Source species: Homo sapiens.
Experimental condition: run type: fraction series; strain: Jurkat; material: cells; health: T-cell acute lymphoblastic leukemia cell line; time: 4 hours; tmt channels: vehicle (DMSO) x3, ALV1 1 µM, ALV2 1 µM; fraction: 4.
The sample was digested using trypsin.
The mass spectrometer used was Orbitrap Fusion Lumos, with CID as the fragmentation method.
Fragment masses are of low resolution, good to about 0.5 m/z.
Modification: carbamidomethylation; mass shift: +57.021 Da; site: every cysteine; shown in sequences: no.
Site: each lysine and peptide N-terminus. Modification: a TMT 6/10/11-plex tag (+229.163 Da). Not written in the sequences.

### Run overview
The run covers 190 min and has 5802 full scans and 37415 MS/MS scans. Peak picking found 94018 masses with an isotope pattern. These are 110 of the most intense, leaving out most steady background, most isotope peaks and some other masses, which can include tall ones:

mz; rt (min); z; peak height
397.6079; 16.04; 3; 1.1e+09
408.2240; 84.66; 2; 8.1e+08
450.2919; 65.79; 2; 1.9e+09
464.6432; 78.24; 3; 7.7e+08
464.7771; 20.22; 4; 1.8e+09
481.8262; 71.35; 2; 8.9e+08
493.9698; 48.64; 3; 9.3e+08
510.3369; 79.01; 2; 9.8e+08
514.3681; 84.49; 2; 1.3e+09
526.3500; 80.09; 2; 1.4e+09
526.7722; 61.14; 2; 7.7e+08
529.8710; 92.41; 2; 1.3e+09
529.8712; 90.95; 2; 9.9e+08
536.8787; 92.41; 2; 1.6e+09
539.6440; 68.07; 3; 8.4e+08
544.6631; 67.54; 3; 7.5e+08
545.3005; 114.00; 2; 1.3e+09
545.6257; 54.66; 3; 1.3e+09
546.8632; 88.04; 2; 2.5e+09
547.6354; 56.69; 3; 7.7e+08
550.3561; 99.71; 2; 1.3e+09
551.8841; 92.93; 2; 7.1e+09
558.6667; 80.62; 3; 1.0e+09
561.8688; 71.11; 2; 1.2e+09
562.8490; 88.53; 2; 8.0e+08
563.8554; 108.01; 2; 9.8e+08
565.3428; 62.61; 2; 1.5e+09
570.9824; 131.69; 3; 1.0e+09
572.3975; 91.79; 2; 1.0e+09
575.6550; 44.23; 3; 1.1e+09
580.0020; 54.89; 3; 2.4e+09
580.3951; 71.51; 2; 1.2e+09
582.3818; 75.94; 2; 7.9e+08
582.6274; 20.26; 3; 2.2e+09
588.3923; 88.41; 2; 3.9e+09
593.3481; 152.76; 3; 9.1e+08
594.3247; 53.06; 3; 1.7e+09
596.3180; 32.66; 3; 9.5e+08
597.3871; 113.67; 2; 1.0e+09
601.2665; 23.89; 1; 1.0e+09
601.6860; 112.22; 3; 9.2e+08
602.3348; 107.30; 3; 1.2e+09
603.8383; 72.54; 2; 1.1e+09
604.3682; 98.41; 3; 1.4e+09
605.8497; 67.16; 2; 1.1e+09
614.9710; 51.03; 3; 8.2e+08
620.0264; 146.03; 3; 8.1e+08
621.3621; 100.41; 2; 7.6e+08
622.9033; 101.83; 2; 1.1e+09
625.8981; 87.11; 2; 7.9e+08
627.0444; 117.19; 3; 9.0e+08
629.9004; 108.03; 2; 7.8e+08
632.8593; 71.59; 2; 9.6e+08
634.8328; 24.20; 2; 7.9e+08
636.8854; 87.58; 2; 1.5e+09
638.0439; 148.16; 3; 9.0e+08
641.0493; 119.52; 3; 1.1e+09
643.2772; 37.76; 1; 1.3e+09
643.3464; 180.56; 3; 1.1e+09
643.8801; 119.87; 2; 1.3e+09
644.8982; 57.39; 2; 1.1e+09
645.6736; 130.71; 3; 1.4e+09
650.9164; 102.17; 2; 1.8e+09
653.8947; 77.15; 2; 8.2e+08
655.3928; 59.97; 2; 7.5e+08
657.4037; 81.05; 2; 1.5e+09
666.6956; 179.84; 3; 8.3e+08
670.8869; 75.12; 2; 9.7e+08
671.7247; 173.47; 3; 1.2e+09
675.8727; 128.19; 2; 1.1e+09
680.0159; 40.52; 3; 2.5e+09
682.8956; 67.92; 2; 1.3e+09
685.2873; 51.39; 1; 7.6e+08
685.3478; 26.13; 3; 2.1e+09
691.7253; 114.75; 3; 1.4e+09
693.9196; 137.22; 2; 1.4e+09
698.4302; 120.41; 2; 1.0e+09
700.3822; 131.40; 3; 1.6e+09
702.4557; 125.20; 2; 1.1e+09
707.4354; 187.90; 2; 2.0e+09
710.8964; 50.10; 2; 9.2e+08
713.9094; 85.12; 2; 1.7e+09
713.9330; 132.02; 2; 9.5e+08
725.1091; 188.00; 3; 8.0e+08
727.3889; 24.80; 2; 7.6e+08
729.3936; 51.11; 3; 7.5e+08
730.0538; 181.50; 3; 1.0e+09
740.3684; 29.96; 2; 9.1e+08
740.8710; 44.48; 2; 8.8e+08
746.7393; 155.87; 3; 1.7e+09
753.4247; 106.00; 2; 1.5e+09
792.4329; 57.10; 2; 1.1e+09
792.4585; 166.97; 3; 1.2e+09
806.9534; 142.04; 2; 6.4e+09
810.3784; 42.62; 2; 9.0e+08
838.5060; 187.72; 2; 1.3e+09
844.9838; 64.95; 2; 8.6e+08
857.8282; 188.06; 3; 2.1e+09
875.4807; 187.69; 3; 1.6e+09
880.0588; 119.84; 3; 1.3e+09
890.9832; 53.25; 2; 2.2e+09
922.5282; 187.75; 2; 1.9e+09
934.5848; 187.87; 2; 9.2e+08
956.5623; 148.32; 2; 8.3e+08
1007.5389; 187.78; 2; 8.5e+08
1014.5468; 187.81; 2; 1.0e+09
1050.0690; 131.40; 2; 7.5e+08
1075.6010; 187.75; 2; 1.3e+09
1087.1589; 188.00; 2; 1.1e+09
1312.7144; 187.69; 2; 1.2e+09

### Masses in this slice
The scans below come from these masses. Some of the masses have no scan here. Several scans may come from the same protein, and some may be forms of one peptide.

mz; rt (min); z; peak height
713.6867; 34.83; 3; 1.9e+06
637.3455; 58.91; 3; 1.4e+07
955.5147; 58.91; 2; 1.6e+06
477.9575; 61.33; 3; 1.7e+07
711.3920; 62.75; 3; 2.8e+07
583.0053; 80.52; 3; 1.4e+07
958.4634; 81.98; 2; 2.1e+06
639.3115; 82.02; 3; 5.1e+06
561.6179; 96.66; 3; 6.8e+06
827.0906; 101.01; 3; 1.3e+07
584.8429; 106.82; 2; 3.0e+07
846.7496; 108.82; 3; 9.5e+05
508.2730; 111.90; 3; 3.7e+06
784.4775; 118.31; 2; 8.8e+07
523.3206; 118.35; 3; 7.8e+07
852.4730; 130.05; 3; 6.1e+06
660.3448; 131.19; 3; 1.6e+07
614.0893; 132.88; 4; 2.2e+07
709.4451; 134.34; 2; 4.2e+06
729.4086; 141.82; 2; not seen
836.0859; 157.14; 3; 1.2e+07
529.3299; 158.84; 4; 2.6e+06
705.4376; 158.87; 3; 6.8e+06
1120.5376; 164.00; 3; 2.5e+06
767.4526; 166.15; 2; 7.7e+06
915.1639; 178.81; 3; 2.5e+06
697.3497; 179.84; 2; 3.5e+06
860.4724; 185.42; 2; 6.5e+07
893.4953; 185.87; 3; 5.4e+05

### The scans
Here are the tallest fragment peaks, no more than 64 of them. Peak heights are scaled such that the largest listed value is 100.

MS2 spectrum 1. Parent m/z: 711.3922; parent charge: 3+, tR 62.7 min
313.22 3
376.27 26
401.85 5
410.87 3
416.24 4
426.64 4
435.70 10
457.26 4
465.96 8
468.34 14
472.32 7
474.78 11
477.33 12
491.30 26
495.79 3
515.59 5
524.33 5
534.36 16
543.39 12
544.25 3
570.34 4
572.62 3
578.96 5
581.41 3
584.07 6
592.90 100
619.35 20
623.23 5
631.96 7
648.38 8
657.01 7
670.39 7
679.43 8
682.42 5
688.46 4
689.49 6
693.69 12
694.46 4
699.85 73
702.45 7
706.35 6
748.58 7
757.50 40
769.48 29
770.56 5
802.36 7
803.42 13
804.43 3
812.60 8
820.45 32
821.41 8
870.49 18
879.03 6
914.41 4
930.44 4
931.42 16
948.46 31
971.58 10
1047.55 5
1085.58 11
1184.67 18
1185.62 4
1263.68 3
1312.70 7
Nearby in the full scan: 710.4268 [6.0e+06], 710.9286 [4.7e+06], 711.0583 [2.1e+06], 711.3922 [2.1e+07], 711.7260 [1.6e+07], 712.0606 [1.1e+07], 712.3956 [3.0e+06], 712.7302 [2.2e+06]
Ions assigned: 376.27 -> y1, 491.30 -> y2, 619.35 -> y3, 706.35 -> y4, 820.45 -> y5, 410.87 -> y5 2+, 948.46 -> y6, 474.78 -> y6 2+, 1047.55 -> y7, 524.33 -> y7 2+, 581.41 -> y8 2+, 631.96 -> y9 2+, 682.42 -> y10 2+, 472.32 -> b2, 670.39 -> b4, 769.48 -> b5, 870.49 -> b6, 971.58 -> b7, 1085.58 -> b8, 543.39 -> b8 2+, 1184.67 -> b9, 592.90 -> b9 2+, 1312.70 -> b10, 657.01 -> b10 2+, 757.50 -> b12 2+, 688.46 -> y4-H2O, 802.36 -> y5-H2O, 803.42 -> y5-NH3, 930.44 -> y6-H2O, 931.42 -> y6-NH3, 477.33 -> b7-H2O 2+, 534.36 -> b8-H2O 2+, 812.60 -> b13-H2O 2+, 770.56 -> b5 13C, 804.43 -> y5-NH3 13C, 1185.62 -> b9 13C
Assignment: ELPTVTTNVQNSQDK
Posterior probability: 99%
Source protein: RAD51-associated protein 1 (RAD51AP1, Q96B01)

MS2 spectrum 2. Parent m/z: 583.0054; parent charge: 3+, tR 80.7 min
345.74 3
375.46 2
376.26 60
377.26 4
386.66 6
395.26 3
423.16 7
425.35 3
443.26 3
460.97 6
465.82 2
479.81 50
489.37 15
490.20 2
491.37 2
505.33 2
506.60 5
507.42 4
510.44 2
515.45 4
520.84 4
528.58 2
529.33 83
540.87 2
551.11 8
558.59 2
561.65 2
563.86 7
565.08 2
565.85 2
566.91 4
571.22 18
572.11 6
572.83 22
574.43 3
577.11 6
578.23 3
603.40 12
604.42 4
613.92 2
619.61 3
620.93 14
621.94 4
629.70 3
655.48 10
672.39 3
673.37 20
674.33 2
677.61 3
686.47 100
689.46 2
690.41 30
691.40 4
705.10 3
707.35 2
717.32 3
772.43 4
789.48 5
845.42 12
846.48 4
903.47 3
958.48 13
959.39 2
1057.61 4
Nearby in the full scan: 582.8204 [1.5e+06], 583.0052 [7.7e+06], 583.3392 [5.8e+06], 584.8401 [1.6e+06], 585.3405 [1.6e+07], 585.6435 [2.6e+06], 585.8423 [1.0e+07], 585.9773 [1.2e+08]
Ions assigned: 376.26 -> y1, 489.37 -> y2, 603.40 -> y3, 690.41 -> y4, 789.48 -> y5, 395.26 -> y5 2+, 717.32 -> b4, 845.42 -> b5, 423.16 -> b5 2+, 958.48 -> b6, 479.81 -> b6 2+, 1057.61 -> b7, 529.33 -> b7 2+, 572.83 -> b8 2+, 686.47 -> b10 2+, 672.39 -> y4-H2O, 673.37 -> y4-NH3, 620.93 -> b9-H2O 2+, 571.22 -> b3-NH3 or y8-H2O 2+, 377.26 -> y1 13C, 490.20 -> y2 13C, 604.42 -> y3 13C, 674.33 -> y4-NH3 13C, 691.40 -> y4 13C, 846.48 -> b5 13C, 959.39 -> b6 13C
Assignment: QETEQLVSNLK
Posterior probability: 99%
Source protein: Unconventional myosin-Va (MYO5A, Q9Y4I1)

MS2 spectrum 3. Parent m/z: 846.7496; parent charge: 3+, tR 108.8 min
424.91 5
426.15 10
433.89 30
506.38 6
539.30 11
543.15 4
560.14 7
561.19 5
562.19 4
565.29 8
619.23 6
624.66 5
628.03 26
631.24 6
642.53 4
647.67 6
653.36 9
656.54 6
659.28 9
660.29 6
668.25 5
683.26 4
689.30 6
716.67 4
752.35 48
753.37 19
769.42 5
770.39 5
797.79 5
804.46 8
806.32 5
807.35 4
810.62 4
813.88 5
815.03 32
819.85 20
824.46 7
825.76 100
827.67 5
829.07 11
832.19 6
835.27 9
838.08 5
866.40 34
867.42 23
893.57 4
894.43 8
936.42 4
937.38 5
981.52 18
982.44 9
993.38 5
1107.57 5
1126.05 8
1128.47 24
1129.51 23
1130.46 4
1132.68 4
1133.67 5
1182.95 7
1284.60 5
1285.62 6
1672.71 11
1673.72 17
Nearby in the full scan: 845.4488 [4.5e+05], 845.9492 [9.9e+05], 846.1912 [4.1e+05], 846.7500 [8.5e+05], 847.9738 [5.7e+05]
Ions assigned: 426.15 -> y3, 539.30 -> y4, 668.25 -> y5, 769.42 -> y6, 866.40 -> y7, 433.89 -> y7 2+, 981.52 -> y8, 1128.47 -> y9, 1284.60 -> y11, 506.38 -> b2, 653.36 -> b3, 752.35 -> b4, 936.42 -> b6, 993.38 -> b7, 1107.57 -> b8, 628.03 -> b9 2+, 1672.71 -> b13, 770.39 -> b12-H2O 2+, 753.37 -> b4 13C, 867.42 -> y7 13C, 982.44 -> y8 13C
Assignment: YIM(+15.99)VPSGNM(+15.99)GVFDPTEIHNR
Posterior probability: 99%
Source protein: Protein cornichon homolog 4 (CNIH4, Q9P003)

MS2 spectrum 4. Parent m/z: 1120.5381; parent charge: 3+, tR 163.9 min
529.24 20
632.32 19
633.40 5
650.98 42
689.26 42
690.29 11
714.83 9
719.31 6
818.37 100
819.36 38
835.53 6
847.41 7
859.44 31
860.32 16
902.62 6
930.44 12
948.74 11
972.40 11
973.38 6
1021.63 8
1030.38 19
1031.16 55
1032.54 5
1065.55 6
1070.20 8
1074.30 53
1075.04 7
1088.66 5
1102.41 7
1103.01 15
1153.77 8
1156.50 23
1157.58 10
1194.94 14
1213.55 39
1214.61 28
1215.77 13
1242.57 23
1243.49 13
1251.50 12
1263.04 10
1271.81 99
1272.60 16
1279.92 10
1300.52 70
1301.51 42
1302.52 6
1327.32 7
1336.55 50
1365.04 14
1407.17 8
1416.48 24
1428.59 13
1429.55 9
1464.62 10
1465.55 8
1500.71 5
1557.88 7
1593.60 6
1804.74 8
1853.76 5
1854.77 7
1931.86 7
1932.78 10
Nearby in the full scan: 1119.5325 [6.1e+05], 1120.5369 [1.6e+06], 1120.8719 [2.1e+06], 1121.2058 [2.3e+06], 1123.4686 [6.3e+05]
Ions assigned: 529.24 -> y5, 689.26 -> y6, 859.44 -> y8, 930.44 -> y9, 1300.52 -> y13, 650.98 -> y13 2+, 1428.59 -> y14, 714.83 -> y14 2+, 835.53 -> y16 2+, 948.74 -> y18 2+, 1074.30 -> y21 2+, 1103.01 -> y22 2+, 1194.94 -> y24 2+, 1271.81 -> y26 2+, 1365.04 -> y27 2+, 632.32 -> b3, 818.37 -> b4, 972.40 -> b6, 1156.50 -> b8, 1213.55 -> b9, 902.62 -> b15 2+, 1931.86 -> b16, 1030.38 -> b17 2+, 1251.50 -> b22 2+, 1279.92 -> b23 2+, 1336.55 -> b24 2+, 1416.48 -> b25 2+, 1500.71 -> b27 2+, 1557.88 -> b28 2+, 1021.63 -> b17-H2O 2+, 1070.20 -> b18-H2O 2+, 1327.32 -> b24-H2O 2+, 1407.17 -> b25-H2O 2+, 1242.57 -> b22-H2O 2+ or b22-NH3 2+, 1263.04 -> y26-NH3 2+ or y26-H2O 2+, 1464.62 -> b12 or b26 2+, 633.40 -> b3 13C, 690.29 -> y6 13C, 819.36 -> b4 13C, 860.32 -> y8 13C, 973.38 -> b6 13C, 1157.58 -> b8 13C, 1214.61 -> b9 13C, 1301.51 -> y13 13C, 1429.55 -> y14 13C
Assignment: WSEWPGPSGPPGPELQQPGDTAGLCPADAR
Posterior probability: 99%
Source protein: PIDD1 alternative open reading frame protein (PIDD1, C0HMD6)

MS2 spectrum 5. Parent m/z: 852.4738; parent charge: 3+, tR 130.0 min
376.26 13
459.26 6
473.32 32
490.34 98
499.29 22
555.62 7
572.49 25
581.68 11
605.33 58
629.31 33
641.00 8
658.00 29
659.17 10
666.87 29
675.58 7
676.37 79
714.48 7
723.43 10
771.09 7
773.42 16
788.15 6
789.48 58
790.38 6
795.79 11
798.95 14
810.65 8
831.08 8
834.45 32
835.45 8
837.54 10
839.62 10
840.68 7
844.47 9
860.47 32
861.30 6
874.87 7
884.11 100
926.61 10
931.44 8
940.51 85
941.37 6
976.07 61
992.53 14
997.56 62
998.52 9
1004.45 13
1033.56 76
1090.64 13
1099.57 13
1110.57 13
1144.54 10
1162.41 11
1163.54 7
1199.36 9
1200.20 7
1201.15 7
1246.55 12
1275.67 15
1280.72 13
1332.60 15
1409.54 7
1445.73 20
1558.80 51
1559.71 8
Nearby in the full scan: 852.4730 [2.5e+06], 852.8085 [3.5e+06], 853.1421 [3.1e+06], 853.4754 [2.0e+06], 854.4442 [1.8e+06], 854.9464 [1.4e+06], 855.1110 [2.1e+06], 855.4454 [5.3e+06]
Ions assigned: 376.26 -> y1, 490.34 -> y2, 605.33 -> y3, 676.37 -> y4, 789.48 -> y5, 860.47 -> y6, 997.56 -> y7, 1110.57 -> y8, 1280.72 -> y10, 641.00 -> y10 2+, 992.53 -> y17 2+, 1099.57 -> y19 2+, 459.26 -> b2, 572.49 -> b3, 773.42 -> b5, 844.47 -> b6, 1004.45 -> b7, 1162.41 -> b9, 1275.67 -> b10, 1332.60 -> b11, 666.87 -> b11 2+, 1445.73 -> b12, 723.43 -> b12 2+, 1558.80 -> b13, 884.11 -> b15 2+, 940.51 -> b16 2+, 976.07 -> b17 2+, 1033.56 -> b18 2+, 473.32 -> y2-NH3, 1144.54 -> b9-H2O, 629.31 -> b10-H2O 2+, 658.00 -> b11-H2O 2+, 714.48 -> b12-H2O 2+, 771.09 -> b13-H2O 2+, 839.62 -> b14-H2O 2+, 874.87 -> b15-H2O 2+, 931.44 -> b16-H2O 2+, 499.29 -> y7 2+ or y12 3+, 1090.64 -> b19 2+ or y19-H2O 2+, 790.38 -> y5 13C, 861.30 -> y6 13C, 998.52 -> y7 13C, 1163.54 -> b9 13C, 1559.71 -> b13 13C
Assignment: QTISNACGTIGLIHAIAN(+0.98)NK
Posterior probability: 98%
Source protein: Ubiquitin carboxyl-terminal hydrolase isozyme L3 (UCHL3, P15374)

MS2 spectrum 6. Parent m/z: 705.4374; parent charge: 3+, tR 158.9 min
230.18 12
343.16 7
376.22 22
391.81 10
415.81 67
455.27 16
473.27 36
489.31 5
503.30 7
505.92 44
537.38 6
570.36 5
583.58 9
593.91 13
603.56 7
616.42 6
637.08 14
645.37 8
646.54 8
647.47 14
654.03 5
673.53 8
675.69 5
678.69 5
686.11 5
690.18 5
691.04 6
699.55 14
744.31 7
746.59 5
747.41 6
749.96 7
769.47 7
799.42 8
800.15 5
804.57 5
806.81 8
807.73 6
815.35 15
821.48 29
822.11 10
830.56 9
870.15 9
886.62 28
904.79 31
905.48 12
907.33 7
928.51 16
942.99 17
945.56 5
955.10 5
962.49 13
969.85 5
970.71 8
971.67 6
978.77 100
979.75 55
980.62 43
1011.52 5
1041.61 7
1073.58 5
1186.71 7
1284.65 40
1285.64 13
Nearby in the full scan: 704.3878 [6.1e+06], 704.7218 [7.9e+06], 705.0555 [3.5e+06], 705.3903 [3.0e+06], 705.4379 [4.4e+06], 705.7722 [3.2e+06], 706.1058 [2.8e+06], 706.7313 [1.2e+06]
Ions assigned: 376.22 -> y1, 473.27 -> y2, 830.56 -> y3, 415.81 -> y3 2+, 945.56 -> y4, 1073.58 -> y5, 537.38 -> y5 2+, 1186.71 -> y6, 593.91 -> y6 2+, 686.11 -> y8 2+, 749.96 -> y9 2+, 886.62 -> y11 2+, 343.16 -> b1, 503.30 -> b2, 616.42 -> b3, 744.31 -> b4, 815.35 -> b5, 928.51 -> b6, 1041.61 -> b7, 1284.65 -> b9, 821.48 -> b10 2+, 870.15 -> b11 2+, 455.27 -> y2-H2O, 699.55 -> precursor-H2O 3+, 1285.64 -> b9 13C
Assignment: ICIQAILQDKPK
Posterior probability: 99%
Source protein: Transmembrane protein 214 (TMEM214, Q6NUQ4)

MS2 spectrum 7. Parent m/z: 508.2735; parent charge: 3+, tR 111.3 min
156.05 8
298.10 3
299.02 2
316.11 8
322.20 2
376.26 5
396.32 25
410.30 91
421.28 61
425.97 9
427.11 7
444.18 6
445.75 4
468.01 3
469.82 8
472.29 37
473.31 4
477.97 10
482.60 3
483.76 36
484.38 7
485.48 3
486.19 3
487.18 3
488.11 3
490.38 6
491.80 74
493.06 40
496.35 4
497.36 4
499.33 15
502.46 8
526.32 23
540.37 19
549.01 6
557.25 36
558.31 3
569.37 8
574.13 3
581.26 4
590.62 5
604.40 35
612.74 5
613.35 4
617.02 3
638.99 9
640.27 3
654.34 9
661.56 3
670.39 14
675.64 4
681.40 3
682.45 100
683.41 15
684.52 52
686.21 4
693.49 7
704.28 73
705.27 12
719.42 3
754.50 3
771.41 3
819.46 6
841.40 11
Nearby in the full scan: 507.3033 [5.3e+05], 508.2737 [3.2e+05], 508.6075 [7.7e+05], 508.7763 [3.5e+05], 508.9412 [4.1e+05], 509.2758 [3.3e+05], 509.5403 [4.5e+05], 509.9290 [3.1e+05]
Ions assigned: 156.05 -> y1, 316.11 -> y2, 444.18 -> y3, 557.25 -> y4, 704.28 -> y5, 841.40 -> y6, 421.28 -> y6 2+, 477.97 -> y7 2+, 526.32 -> y8 2+, 472.29 -> b2, 569.37 -> b3, 682.45 -> b4, 819.46 -> b5, 410.30 -> b5 2+, 483.76 -> b6 2+, 540.37 -> b7 2+, 604.40 -> b8 2+, 684.52 -> b9 2+, 298.10 -> y2-H2O, 502.46 -> precursor-H2O 3+, 473.31 -> b2 13C, 558.31 -> y4 13C, 683.41 -> b4 13C, 705.27 -> y5 13C
Assignment: LEPLHFLQCH
Posterior probability: 99%
Source protein: Leucine-rich repeat and WD repeat-containing protein 1 (LRWD1, Q9UFC0)

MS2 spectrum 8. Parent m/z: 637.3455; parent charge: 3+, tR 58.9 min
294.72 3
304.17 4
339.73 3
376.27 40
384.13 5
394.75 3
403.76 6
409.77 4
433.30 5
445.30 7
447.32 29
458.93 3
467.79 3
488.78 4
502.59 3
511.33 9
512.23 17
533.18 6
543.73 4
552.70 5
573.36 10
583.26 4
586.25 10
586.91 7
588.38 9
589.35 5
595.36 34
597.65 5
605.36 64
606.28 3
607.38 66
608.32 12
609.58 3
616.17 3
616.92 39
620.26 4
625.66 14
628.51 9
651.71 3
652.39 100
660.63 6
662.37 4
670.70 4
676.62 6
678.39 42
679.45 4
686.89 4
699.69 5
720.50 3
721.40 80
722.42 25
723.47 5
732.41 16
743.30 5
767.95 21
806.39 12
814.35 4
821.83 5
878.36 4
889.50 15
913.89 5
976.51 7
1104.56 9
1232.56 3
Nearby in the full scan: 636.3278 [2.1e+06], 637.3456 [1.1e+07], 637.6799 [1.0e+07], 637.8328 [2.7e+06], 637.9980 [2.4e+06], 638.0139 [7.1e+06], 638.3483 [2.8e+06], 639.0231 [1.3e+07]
Ions assigned: 376.27 -> y1, 447.32 -> y2, 607.38 -> y3, 304.17 -> y3 2+, 678.39 -> y4, 339.73 -> y4 2+, 806.39 -> y5, 403.76 -> y5 2+, 467.79 -> y6 2+, 511.33 -> y7 2+, 595.36 -> y9 2+, 721.40 -> b5, 889.50 -> b7, 445.30 -> b7 2+, 976.51 -> b8, 488.78 -> b8 2+, 1104.56 -> b9, 1232.56 -> b10, 616.92 -> b10 2+, 732.41 -> b12 2+, 767.95 -> b13 2+, 586.25 -> y9-H2O 2+, 433.30 -> a3, 679.45 -> y4 13C, 722.42 -> b5 13C
Assignment: SSGFLPASQQACAK
Posterior probability: 99%
Source protein: Transmembrane protein 214 (TMEM214, Q6NUQ4)

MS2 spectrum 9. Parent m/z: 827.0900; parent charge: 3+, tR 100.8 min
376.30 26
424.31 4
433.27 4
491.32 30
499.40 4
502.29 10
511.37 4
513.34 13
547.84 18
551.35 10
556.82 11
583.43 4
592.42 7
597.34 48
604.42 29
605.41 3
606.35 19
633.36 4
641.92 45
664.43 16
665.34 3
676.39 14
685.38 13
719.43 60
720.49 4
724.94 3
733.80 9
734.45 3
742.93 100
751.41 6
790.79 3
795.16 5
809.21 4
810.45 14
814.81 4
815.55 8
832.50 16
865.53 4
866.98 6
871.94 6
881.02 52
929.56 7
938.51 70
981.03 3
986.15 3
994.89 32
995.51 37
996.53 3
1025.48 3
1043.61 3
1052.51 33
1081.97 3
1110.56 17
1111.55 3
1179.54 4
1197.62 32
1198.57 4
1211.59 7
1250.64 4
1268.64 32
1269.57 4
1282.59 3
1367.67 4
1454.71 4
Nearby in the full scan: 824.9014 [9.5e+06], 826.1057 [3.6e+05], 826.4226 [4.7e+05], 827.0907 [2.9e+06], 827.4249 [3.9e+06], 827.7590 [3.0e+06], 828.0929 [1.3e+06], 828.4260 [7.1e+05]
Ions assigned: 376.30 -> y1, 491.32 -> y2, 604.42 -> y3, 719.43 -> y4, 832.50 -> y5, 995.51 -> y6, 1110.56 -> y7, 1197.62 -> y8, 1268.64 -> y9, 1367.67 -> y10, 1454.71 -> y11, 1081.97 -> y17 2+, 551.35 -> b3, 664.43 -> b4, 751.41 -> b5, 865.53 -> b6, 433.27 -> b6 2+, 1025.48 -> b7, 513.34 -> b7 2+, 556.82 -> b8 2+, 1211.59 -> b9, 606.35 -> b9 2+, 1282.59 -> b10, 641.92 -> b10 2+, 685.38 -> b11 2+, 742.93 -> b12 2+, 881.02 -> b14 2+, 938.51 -> b15 2+, 994.89 -> b16 2+, 1052.51 -> b17 2+, 1179.54 -> y8-H2O, 1250.64 -> y9-H2O, 547.84 -> b8-H2O 2+, 597.34 -> b9-H2O 2+, 676.39 -> b11-H2O 2+, 733.80 -> b12-H2O 2+, 871.94 -> b14-H2O 2+, 929.56 -> b15-H2O 2+, 1043.61 -> b17-H2O 2+, 605.41 -> y3 13C, 665.34 -> b4 13C, 720.49 -> y4 13C, 996.53 -> y6 13C, 1111.55 -> y7 13C, 1198.57 -> y8 13C, 1269.57 -> y9 13C
Assignment: SPHISNCSVASDYLDLDK
Posterior probability: 99%
Source protein: RAD51-associated protein 1 (RAD51AP1, Q96B01)

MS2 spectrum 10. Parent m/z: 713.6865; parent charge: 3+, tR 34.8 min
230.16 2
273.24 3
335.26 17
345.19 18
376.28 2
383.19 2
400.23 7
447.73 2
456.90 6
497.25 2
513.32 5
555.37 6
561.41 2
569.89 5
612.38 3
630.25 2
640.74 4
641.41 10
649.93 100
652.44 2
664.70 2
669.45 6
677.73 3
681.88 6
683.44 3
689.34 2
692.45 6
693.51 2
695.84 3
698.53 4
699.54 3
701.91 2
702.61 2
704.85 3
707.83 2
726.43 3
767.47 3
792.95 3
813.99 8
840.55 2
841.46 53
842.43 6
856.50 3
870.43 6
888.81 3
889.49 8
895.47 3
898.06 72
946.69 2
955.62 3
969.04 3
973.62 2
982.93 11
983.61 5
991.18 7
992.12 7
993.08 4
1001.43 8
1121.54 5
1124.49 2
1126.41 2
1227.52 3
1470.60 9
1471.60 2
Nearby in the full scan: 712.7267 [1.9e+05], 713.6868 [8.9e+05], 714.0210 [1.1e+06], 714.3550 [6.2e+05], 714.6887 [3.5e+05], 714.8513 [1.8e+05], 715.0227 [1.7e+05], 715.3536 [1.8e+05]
Ions assigned: 400.23 -> y3, 513.32 -> y4, 669.45 -> y5, 335.26 -> y5 2+, 456.90 -> y7 2+, 569.89 -> y9 2+, 649.93 -> y10 2+, 792.95 -> y13 2+, 898.06 -> y15 2+, 345.19 -> b1, 555.37 -> b3, 612.38 -> b4, 726.43 -> b5, 841.46 -> b6, 1001.43 -> b7, 1227.52 -> b9, 1470.60 -> b11, 813.99 -> b12 2+, 870.43 -> b13 2+, 982.93 -> b15 2+, 383.19 -> y3-NH3, 767.47 -> y6-NH3, 895.47 -> y7-NH3, 1121.54 -> y9-NH3, 842.43 -> b6 13C, 1471.60 -> b11 13C
Assignment: DPLGNDCPEQDRLPQR
Posterior probability: 99%
Source protein: UbiA prenyltransferase domain-containing protein 1 (UBIAD1, Q9Y5Z9)

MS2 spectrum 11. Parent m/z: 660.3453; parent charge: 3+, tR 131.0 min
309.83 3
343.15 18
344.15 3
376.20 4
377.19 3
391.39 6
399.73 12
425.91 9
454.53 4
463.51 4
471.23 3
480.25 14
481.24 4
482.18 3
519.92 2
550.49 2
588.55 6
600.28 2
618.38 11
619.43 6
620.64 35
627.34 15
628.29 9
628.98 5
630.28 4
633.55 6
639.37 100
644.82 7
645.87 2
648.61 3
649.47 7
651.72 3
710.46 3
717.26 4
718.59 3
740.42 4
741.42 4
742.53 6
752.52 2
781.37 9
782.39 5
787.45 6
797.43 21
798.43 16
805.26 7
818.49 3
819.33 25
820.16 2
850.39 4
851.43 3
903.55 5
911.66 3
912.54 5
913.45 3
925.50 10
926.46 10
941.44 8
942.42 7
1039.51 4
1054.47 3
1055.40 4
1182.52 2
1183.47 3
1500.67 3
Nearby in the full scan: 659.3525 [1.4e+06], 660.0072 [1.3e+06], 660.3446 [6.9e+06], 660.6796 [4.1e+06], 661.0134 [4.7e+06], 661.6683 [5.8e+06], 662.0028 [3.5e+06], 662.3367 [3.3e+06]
Ions assigned: 343.15 -> y3, 480.25 -> y4, 627.34 -> y5, 740.42 -> y6, 797.43 -> y7, 925.50 -> y8, 519.92 -> y9 2+, 618.38 -> b3, 781.37 -> b4, 941.44 -> b5, 1054.47 -> b6, 1182.52 -> b7, 620.64 -> b8 2+, 819.33 -> b11 2+, 741.42 -> b10-H2O 2+, 481.24 -> y4 13C, 782.39 -> b4 13C
Assignment: M(+15.99)LQYCLQGLFHPAR
Posterior probability: 99%
Source protein: Splicing factor 3B subunit 1 (SF3B1, O75533)

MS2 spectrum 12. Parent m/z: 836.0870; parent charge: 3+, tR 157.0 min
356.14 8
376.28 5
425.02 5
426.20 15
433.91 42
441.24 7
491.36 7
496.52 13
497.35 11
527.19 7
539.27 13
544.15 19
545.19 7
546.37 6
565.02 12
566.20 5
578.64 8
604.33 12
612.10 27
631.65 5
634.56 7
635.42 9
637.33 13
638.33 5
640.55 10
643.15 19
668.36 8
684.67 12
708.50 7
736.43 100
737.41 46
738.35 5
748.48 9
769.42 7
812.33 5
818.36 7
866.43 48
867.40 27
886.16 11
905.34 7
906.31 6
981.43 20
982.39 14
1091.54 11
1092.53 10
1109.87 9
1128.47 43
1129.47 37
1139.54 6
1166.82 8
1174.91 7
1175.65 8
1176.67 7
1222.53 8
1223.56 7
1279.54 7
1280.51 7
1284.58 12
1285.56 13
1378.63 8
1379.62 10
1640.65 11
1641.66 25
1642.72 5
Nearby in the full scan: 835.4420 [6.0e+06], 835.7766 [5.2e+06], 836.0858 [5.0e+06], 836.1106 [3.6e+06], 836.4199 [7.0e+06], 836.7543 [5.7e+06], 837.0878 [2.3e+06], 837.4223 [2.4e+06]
Against scan 3, the neutral mass is about 31.99 Da lighter. Recurring here: that scan's y4, y5, y6, y7, y7 2+, y8, y9 and y11. Moved by the same mass: that scan's b13 to 1640.65.
Ions assigned: 426.20 -> y3, 539.27 -> y4, 668.36 -> y5, 769.42 -> y6, 866.43 -> y7, 433.91 -> y7 2+, 981.43 -> y8, 491.36 -> y8 2+, 1128.47 -> y9, 565.02 -> y9 2+, 1284.58 -> y11, 643.15 -> y11 2+, 886.16 -> y16 2+, 637.33 -> b3, 736.43 -> b4, 1091.54 -> b8, 1222.53 -> b9, 1279.54 -> b10, 640.55 -> b10 2+, 1378.63 -> b11, 1640.65 -> b13, 1109.87 -> b18 2+, 1166.82 -> b19 2+, 638.33 -> b3 13C, 737.41 -> b4 13C, 867.40 -> y7 13C, 982.39 -> y8 13C, 1129.47 -> y9 13C, 1223.56 -> b9 13C
Assignment: YIMVPSGNMGVFDPTEIHNR
Posterior probability: 99%
Source protein: Protein cornichon homolog 4 (CNIH4, Q9P003)

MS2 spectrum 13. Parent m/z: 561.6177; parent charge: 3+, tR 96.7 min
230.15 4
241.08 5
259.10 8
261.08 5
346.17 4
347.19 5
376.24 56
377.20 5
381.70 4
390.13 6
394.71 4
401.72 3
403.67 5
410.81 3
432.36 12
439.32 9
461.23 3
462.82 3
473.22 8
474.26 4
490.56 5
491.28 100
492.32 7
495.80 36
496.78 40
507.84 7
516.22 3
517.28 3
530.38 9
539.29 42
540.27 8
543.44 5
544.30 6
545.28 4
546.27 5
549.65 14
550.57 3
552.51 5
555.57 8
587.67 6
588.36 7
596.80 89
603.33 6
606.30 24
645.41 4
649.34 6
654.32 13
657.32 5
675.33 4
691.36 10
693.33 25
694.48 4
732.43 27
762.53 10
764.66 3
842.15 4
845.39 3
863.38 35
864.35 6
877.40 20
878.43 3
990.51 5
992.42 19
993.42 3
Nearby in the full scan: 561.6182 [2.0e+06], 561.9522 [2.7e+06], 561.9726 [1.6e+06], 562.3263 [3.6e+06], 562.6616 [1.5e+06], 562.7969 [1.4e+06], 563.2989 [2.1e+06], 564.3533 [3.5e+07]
Ions assigned: 376.24 -> y1, 491.28 -> y2, 691.36 -> y4, 346.17 -> y4 2+, 410.81 -> y5 2+, 603.33 -> b3, 732.43 -> b4, 863.38 -> b5, 432.36 -> b5 2+, 992.42 -> b6, 496.78 -> b6 2+, 596.80 -> b8 2+, 654.32 -> b9 2+, 473.22 -> y2-H2O, 544.30 -> y3-H2O, 845.39 -> b5-H2O, 555.57 -> precursor-H2O 3+, 377.20 -> y1 13C, 492.32 -> y2 13C, 864.35 -> b5 13C, 993.42 -> b6 13C
Assignment: LMEEMEEADK
Posterior probability: 99%
Source protein: KICSTOR complex protein ITFG2 (ITFG2, Q969R8)

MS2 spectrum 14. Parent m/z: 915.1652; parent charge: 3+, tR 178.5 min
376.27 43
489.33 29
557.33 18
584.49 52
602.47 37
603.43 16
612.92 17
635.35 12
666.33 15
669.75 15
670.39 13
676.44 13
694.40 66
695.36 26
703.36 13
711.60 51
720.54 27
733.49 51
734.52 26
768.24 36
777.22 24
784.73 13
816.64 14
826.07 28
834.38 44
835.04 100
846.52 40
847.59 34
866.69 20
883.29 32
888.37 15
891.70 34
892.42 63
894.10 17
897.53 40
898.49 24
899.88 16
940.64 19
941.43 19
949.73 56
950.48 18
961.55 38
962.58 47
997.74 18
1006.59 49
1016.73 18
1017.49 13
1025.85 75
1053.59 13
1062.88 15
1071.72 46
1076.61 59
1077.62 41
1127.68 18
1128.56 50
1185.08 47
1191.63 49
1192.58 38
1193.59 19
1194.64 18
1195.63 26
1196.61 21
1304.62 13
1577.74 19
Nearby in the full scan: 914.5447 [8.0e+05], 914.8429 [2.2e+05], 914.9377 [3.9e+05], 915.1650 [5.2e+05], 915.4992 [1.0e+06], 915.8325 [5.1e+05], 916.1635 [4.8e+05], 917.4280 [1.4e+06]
Ions assigned: none made
Assignment: not identified

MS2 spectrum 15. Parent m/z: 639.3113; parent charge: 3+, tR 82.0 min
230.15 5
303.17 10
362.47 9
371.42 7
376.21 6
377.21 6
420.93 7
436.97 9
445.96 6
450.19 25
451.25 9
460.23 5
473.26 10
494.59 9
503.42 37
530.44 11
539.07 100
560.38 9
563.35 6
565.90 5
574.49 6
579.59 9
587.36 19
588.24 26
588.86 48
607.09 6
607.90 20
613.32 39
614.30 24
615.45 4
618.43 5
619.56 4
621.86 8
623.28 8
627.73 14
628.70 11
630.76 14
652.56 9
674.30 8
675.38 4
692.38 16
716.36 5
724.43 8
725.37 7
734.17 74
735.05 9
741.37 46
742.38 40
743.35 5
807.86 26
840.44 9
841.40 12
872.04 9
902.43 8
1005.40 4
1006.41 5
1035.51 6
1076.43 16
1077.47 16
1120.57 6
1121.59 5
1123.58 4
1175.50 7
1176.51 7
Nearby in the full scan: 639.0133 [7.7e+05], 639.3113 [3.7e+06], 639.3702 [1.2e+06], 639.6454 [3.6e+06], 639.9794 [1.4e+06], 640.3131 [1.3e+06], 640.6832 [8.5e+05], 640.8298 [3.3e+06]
Ions assigned: 303.17 -> y2, 450.19 -> y3, 613.32 -> y4, 741.37 -> y5, 371.42 -> y5 2+, 840.44 -> y6, 420.93 -> y6 2+, 621.86 -> y10 2+, 560.38 -> b3, 674.30 -> b4, 1005.40 -> b7, 503.42 -> b7 2+, 1076.43 -> b8, 539.07 -> b8 2+, 1175.50 -> b9, 588.24 -> b9 2+, 652.56 -> b10 2+, 734.17 -> b11 2+, 807.86 -> b12 2+, 724.43 -> y5-NH3, 451.25 -> y3 13C, 675.38 -> b4 13C
Assignment: CLGNSEDAVQYFQR
Posterior probability: 99%
Source protein: Tetratricopeptide repeat protein 39C (TTC39C, Q8N584)

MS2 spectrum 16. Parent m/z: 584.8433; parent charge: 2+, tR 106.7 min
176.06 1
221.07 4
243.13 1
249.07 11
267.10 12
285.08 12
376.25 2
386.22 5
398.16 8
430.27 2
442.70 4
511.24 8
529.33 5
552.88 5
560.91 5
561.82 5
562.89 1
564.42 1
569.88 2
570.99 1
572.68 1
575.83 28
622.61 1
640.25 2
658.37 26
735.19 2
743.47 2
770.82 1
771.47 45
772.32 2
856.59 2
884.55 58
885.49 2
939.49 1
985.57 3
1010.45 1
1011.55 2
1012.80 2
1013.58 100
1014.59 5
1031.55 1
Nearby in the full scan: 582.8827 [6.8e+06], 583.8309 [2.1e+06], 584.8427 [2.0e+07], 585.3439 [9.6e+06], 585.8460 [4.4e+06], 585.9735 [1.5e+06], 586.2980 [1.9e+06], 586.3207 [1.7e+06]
Ions assigned: 285.08 -> y2, 398.16 -> y3, 430.27 -> b2, 529.33 -> b3, 658.37 -> b4, 771.47 -> b5, 884.55 -> b6, 1013.58 -> b7, 267.10 -> y2-H2O, 856.59 -> a6, 985.57 -> a7, 575.83 -> precursor-H2O 2+, 772.32 -> b5 13C, 885.49 -> b6 13C, 1014.59 -> b7 13C
Assignment: SLVEIIEH
Posterior probability: 99%
Source protein: Splicing factor 3B subunit 1 (SF3B1, O75533)

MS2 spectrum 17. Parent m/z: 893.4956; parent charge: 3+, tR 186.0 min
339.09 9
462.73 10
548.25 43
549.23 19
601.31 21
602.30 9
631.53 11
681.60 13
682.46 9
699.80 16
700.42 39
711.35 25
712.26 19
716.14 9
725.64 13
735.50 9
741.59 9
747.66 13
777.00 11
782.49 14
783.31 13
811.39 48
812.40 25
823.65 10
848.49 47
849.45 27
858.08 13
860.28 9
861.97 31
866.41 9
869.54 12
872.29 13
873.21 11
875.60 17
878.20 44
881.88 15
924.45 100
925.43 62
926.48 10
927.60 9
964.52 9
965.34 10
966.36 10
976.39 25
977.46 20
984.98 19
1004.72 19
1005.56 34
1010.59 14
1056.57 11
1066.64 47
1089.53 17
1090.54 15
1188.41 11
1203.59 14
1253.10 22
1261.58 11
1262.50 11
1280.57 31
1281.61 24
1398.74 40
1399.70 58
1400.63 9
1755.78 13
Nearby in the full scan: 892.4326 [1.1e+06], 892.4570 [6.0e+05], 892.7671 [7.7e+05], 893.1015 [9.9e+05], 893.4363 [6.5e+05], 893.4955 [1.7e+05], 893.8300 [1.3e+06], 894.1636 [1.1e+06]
Ions assigned: 548.25 -> y4, 711.35 -> y5, 848.49 -> y6, 976.39 -> y7, 1089.53 -> y8, 1398.74 -> y11, 699.80 -> y11 2+, 735.50 -> y12 2+, 878.20 -> y15 2+, 601.31 -> b4, 811.39 -> b6, 924.45 -> b7, 462.73 -> b7 2+, 1280.57 -> b11, 984.98 -> b17 2+, 1253.10 -> b21 2+, 549.23 -> y4 13C, 602.30 -> b4 13C, 812.40 -> b6 13C, 849.45 -> y6 13C, 925.43 -> b7 13C, 1090.54 -> y8 13C, 1281.61 -> b11 13C
Assignment: CGPGPLLPTSAPVLLQHYPLYR
Posterior probability: 99%
Source protein: Metallophosphoesterase 1 (MPPE1, Q53F39)

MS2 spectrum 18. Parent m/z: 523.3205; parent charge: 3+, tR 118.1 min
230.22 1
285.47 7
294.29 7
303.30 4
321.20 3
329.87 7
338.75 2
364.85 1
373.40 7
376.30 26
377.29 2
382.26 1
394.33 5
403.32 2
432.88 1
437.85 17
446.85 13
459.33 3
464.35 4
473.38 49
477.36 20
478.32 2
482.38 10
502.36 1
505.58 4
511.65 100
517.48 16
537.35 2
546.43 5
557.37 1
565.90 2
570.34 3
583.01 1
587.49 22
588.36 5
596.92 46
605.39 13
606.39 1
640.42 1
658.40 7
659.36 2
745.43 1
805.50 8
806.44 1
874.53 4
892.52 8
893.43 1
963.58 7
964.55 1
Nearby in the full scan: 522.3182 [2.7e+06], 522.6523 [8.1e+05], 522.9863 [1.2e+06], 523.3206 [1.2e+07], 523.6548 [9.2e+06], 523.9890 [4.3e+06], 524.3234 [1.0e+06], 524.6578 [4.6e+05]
Ions assigned: 376.30 -> y1, 477.36 -> y2, 605.39 -> y3, 303.30 -> y3 2+, 805.50 -> b5, 892.52 -> b6, 963.58 -> b7, 482.38 -> b7 2+, 546.43 -> b8 2+, 596.92 -> b9 2+, 459.33 -> y2-H2O, 373.40 -> y5-H2O 2+, 394.33 -> b5-H2O 2+, 874.53 -> b6-H2O, 437.85 -> b6-H2O 2+, 473.38 -> b7-H2O 2+, 446.85 -> b6 2+ or y6-H2O 2+, 517.48 -> precursor-H2O 3+, 377.29 -> y1 13C, 478.32 -> y2 13C, 606.39 -> y3 13C, 806.44 -> b5 13C, 893.43 -> b6 13C, 964.55 -> b7 13C
Assignment: LTLTFSAQTK
Posterior probability: 99%
Source protein: Protein diaphanous homolog 1 (DIAPH1, O60610)

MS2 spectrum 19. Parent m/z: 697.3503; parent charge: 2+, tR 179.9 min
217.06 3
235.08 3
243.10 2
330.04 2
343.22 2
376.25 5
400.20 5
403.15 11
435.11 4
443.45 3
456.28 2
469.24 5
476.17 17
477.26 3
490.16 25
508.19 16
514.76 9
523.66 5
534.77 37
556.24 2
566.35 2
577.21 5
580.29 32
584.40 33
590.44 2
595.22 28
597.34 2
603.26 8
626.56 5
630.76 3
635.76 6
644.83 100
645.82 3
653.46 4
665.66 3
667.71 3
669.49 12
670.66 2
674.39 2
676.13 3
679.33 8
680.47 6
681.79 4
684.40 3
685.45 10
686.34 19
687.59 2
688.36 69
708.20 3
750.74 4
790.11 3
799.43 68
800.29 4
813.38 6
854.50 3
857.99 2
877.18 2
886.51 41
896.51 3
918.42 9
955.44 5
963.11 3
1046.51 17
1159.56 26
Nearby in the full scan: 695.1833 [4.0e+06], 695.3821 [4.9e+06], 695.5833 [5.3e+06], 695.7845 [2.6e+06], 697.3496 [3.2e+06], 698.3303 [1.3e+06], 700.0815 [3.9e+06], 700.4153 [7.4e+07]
Ions assigned: 235.08 -> y2, 508.19 -> y4, 595.22 -> y5, 918.42 -> y8, 476.17 -> b2, 686.34 -> b4, 799.43 -> b5, 886.51 -> b6, 1046.51 -> b7, 1159.56 -> b8, 217.06 -> y2-H2O, 330.04 -> y3-H2O, 490.16 -> y4-H2O, 577.21 -> y5-H2O, 688.36 -> precursor-H2O 2+, 477.26 -> b2 13C, 800.29 -> b5 13C
Assignment: DMPLLSCLES
Posterior probability: 99%
Source protein: Protein diaphanous homolog 1 (DIAPH1, O60610)

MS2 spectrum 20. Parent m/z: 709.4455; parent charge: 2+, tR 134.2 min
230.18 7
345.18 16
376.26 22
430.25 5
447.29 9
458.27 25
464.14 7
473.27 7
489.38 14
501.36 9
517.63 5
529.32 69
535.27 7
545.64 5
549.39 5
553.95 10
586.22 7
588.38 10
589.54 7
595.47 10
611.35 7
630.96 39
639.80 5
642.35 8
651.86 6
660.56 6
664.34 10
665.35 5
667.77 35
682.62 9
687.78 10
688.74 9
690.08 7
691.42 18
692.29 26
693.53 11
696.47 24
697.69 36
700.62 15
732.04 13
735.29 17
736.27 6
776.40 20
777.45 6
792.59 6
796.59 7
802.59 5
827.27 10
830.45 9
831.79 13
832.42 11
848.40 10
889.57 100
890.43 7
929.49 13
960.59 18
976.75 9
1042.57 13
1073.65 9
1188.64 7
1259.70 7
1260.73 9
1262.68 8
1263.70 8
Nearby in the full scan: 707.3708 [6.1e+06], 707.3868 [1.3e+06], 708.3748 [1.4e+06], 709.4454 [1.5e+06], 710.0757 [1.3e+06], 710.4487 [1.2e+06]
Ions assigned: 376.26 -> y1, 489.38 -> y2, 588.38 -> y3, 792.59 -> y5, 889.57 -> y6, 960.59 -> y7, 1073.65 -> y8, 345.18 -> b1, 458.27 -> b2, 529.32 -> b3, 830.45 -> b6, 929.49 -> b7, 1042.57 -> b8, 430.25 -> a2, 501.36 -> a3, 700.62 -> precursor-H2O 2+, 890.43 -> y6 13C
Assignment: DLAPGFVIK
Posterior probability: 99%
Source protein: Isoform 3 of Histone deacetylase 9 (HDAC9, Q9UKV0-3) (or a close relative)

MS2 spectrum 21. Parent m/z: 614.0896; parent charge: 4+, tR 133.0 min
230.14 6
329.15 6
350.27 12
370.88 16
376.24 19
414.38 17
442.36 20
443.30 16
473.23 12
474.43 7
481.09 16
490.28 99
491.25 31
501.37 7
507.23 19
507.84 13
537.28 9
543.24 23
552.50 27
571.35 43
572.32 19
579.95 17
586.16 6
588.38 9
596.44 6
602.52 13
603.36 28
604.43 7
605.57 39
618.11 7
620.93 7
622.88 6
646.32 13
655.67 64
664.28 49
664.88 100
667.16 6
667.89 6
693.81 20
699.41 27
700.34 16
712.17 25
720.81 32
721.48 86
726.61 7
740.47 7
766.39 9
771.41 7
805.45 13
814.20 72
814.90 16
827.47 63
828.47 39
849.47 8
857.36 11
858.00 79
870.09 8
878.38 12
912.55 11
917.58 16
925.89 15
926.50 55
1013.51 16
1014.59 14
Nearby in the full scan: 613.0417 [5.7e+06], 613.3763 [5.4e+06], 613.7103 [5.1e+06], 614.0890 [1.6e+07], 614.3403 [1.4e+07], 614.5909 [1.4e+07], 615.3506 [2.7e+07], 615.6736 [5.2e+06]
Ions assigned: 376.24 -> y1, 490.28 -> y2, 603.36 -> y3, 740.47 -> y4, 370.88 -> y4 2+, 552.50 -> y7 2+, 620.93 -> y8 2+, 664.28 -> y9 2+, 720.81 -> y10 2+, 481.09 -> y10 3+, 814.20 -> y11 2+, 878.38 -> y12 2+, 329.15 -> b1, 442.36 -> b2, 571.35 -> b3, 699.41 -> b4, 827.47 -> b5, 1013.51 -> b6, 726.61 -> b10 2+, 857.36 -> b12 2+, 925.89 -> b13 2+, 655.67 -> b14 3+, 473.23 -> y2-NH3, 491.25 -> y2 13C, 572.32 -> b3 13C, 604.43 -> y3 13C, 700.34 -> b4 13C, 828.47 -> b5 13C
Assignment: VLEQQWISHTFDHINK
Posterior probability: 99%
Source protein: E3 ubiquitin-protein ligase UBR3 (UBR3, Q6ZT12)

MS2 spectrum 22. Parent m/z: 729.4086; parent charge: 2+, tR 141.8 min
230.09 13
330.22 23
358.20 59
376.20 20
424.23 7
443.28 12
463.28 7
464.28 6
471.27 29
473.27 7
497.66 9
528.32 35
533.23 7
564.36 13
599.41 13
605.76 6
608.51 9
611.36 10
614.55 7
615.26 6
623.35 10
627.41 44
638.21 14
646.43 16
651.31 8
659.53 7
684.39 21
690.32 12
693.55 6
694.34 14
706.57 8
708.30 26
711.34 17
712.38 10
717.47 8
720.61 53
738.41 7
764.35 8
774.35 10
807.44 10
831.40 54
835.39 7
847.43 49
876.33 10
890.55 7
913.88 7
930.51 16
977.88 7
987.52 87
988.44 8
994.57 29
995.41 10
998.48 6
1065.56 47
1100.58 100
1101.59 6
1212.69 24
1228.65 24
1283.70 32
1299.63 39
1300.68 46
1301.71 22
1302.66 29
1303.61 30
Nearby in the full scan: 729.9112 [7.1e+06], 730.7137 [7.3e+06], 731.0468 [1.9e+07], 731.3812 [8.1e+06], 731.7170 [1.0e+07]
Ions assigned: 464.28 -> y4, 611.36 -> y5, 774.35 -> y6, 831.40 -> y7, 930.51 -> y8, 987.52 -> y9, 1100.58 -> y10, 358.20 -> b1, 471.27 -> b2, 528.32 -> b3, 627.41 -> b4, 684.39 -> b5, 847.43 -> b6, 994.57 -> b7, 1065.56 -> b8, 1212.69 -> b9, 1283.70 -> b10, 376.20 -> y3-NH3, 330.22 -> a1, 443.28 -> a2, 599.41 -> a4, 720.61 -> precursor-H2O 2+, 988.44 -> y9 13C, 995.41 -> b7 13C, 1101.59 -> y10 13C
Assignment: QLGVGYFAFAR
Posterior probability: 99%
Source protein: Coiled-coil domain-containing protein 174 (CCDC174, Q6PII3)

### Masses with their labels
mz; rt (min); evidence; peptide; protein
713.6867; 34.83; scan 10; DPLGNDCPEQDRLPQR; UBIAD1
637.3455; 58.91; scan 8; SSGFLPASQQACAK; TMEM214
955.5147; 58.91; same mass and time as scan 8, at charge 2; SSGFLPASQQACAK; TMEM214
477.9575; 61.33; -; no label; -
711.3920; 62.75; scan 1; ELPTVTTNVQNSQDK; RAD51AP1
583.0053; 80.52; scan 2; QETEQLVSNLK; MYO5A
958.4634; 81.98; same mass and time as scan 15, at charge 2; CLGNSEDAVQYFQR; TTC39C
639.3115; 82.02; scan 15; CLGNSEDAVQYFQR; TTC39C
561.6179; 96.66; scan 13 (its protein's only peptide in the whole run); LMEEMEEADK; ITFG2 (rests on one peptide)
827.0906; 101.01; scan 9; SPHISNCSVASDYLDLDK; RAD51AP1
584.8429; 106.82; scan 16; SLVEIIEH; SF3B1
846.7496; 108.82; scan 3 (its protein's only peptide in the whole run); YIM(+15.99)VPSGNM(+15.99)GVFDPTEIHNR; CNIH4 (rests on one peptide)
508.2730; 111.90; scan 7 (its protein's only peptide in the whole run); LEPLHFLQCH; LRWD1 (rests on one peptide)
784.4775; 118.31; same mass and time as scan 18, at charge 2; LTLTFSAQTK; DIAPH1
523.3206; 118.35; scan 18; LTLTFSAQTK; DIAPH1
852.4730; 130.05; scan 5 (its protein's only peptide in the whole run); QTISNACGTIGLIHAIAN(+0.98)NK; UCHL3 (rests on one peptide)
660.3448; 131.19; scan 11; M(+15.99)LQYCLQGLFHPAR; SF3B1
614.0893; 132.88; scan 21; VLEQQWISHTFDHINK; UBR3
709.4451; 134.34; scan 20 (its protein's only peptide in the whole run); DLAPGFVIK; HDAC9 (or a close relative) (rests on one peptide)
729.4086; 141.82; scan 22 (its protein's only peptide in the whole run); QLGVGYFAFAR; CCDC174 (rests on one peptide)
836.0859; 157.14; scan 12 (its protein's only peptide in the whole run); YIMVPSGNMGVFDPTEIHNR; CNIH4 (rests on one peptide)
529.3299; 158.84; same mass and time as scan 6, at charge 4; ICIQAILQDKPK; TMEM214
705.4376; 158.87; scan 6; ICIQAILQDKPK; TMEM214
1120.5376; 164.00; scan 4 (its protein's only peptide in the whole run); WSEWPGPSGPPGPELQQPGDTAGLCPADAR; PIDD1 (rests on one peptide)
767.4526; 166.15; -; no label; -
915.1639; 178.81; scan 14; no label; -
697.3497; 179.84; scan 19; DMPLLSCLES; DIAPH1
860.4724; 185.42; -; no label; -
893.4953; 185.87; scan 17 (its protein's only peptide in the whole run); CGPGPLLPTSAPVLLQHYPLYR; MPPE1 (rests on one peptide)

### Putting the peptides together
- Scans 1 and 9: 2 peptides of RAD51-associated protein 1 (RAD51AP1, Q96B01). These scans cover residues 109-123 and 139-156 of its 352 residues.
- Scans 6 and 8: 2 peptides of Transmembrane protein 214 (TMEM214, Q6NUQ4). These scans cover residues 221-232 and 518-531 of its 689 residues.
- Scans 11 and 16: 2 peptides of Splicing factor 3B subunit 1 (SF3B1, O75533). These scans cover residues 685-692 and 1246-1259 of its 1304 residues.
- Scans 18 and 19: 2 peptides of Protein diaphanous homolog 1 (DIAPH1, O60610). These scans cover residues 158-167 and 815-824 of its 1272 residues.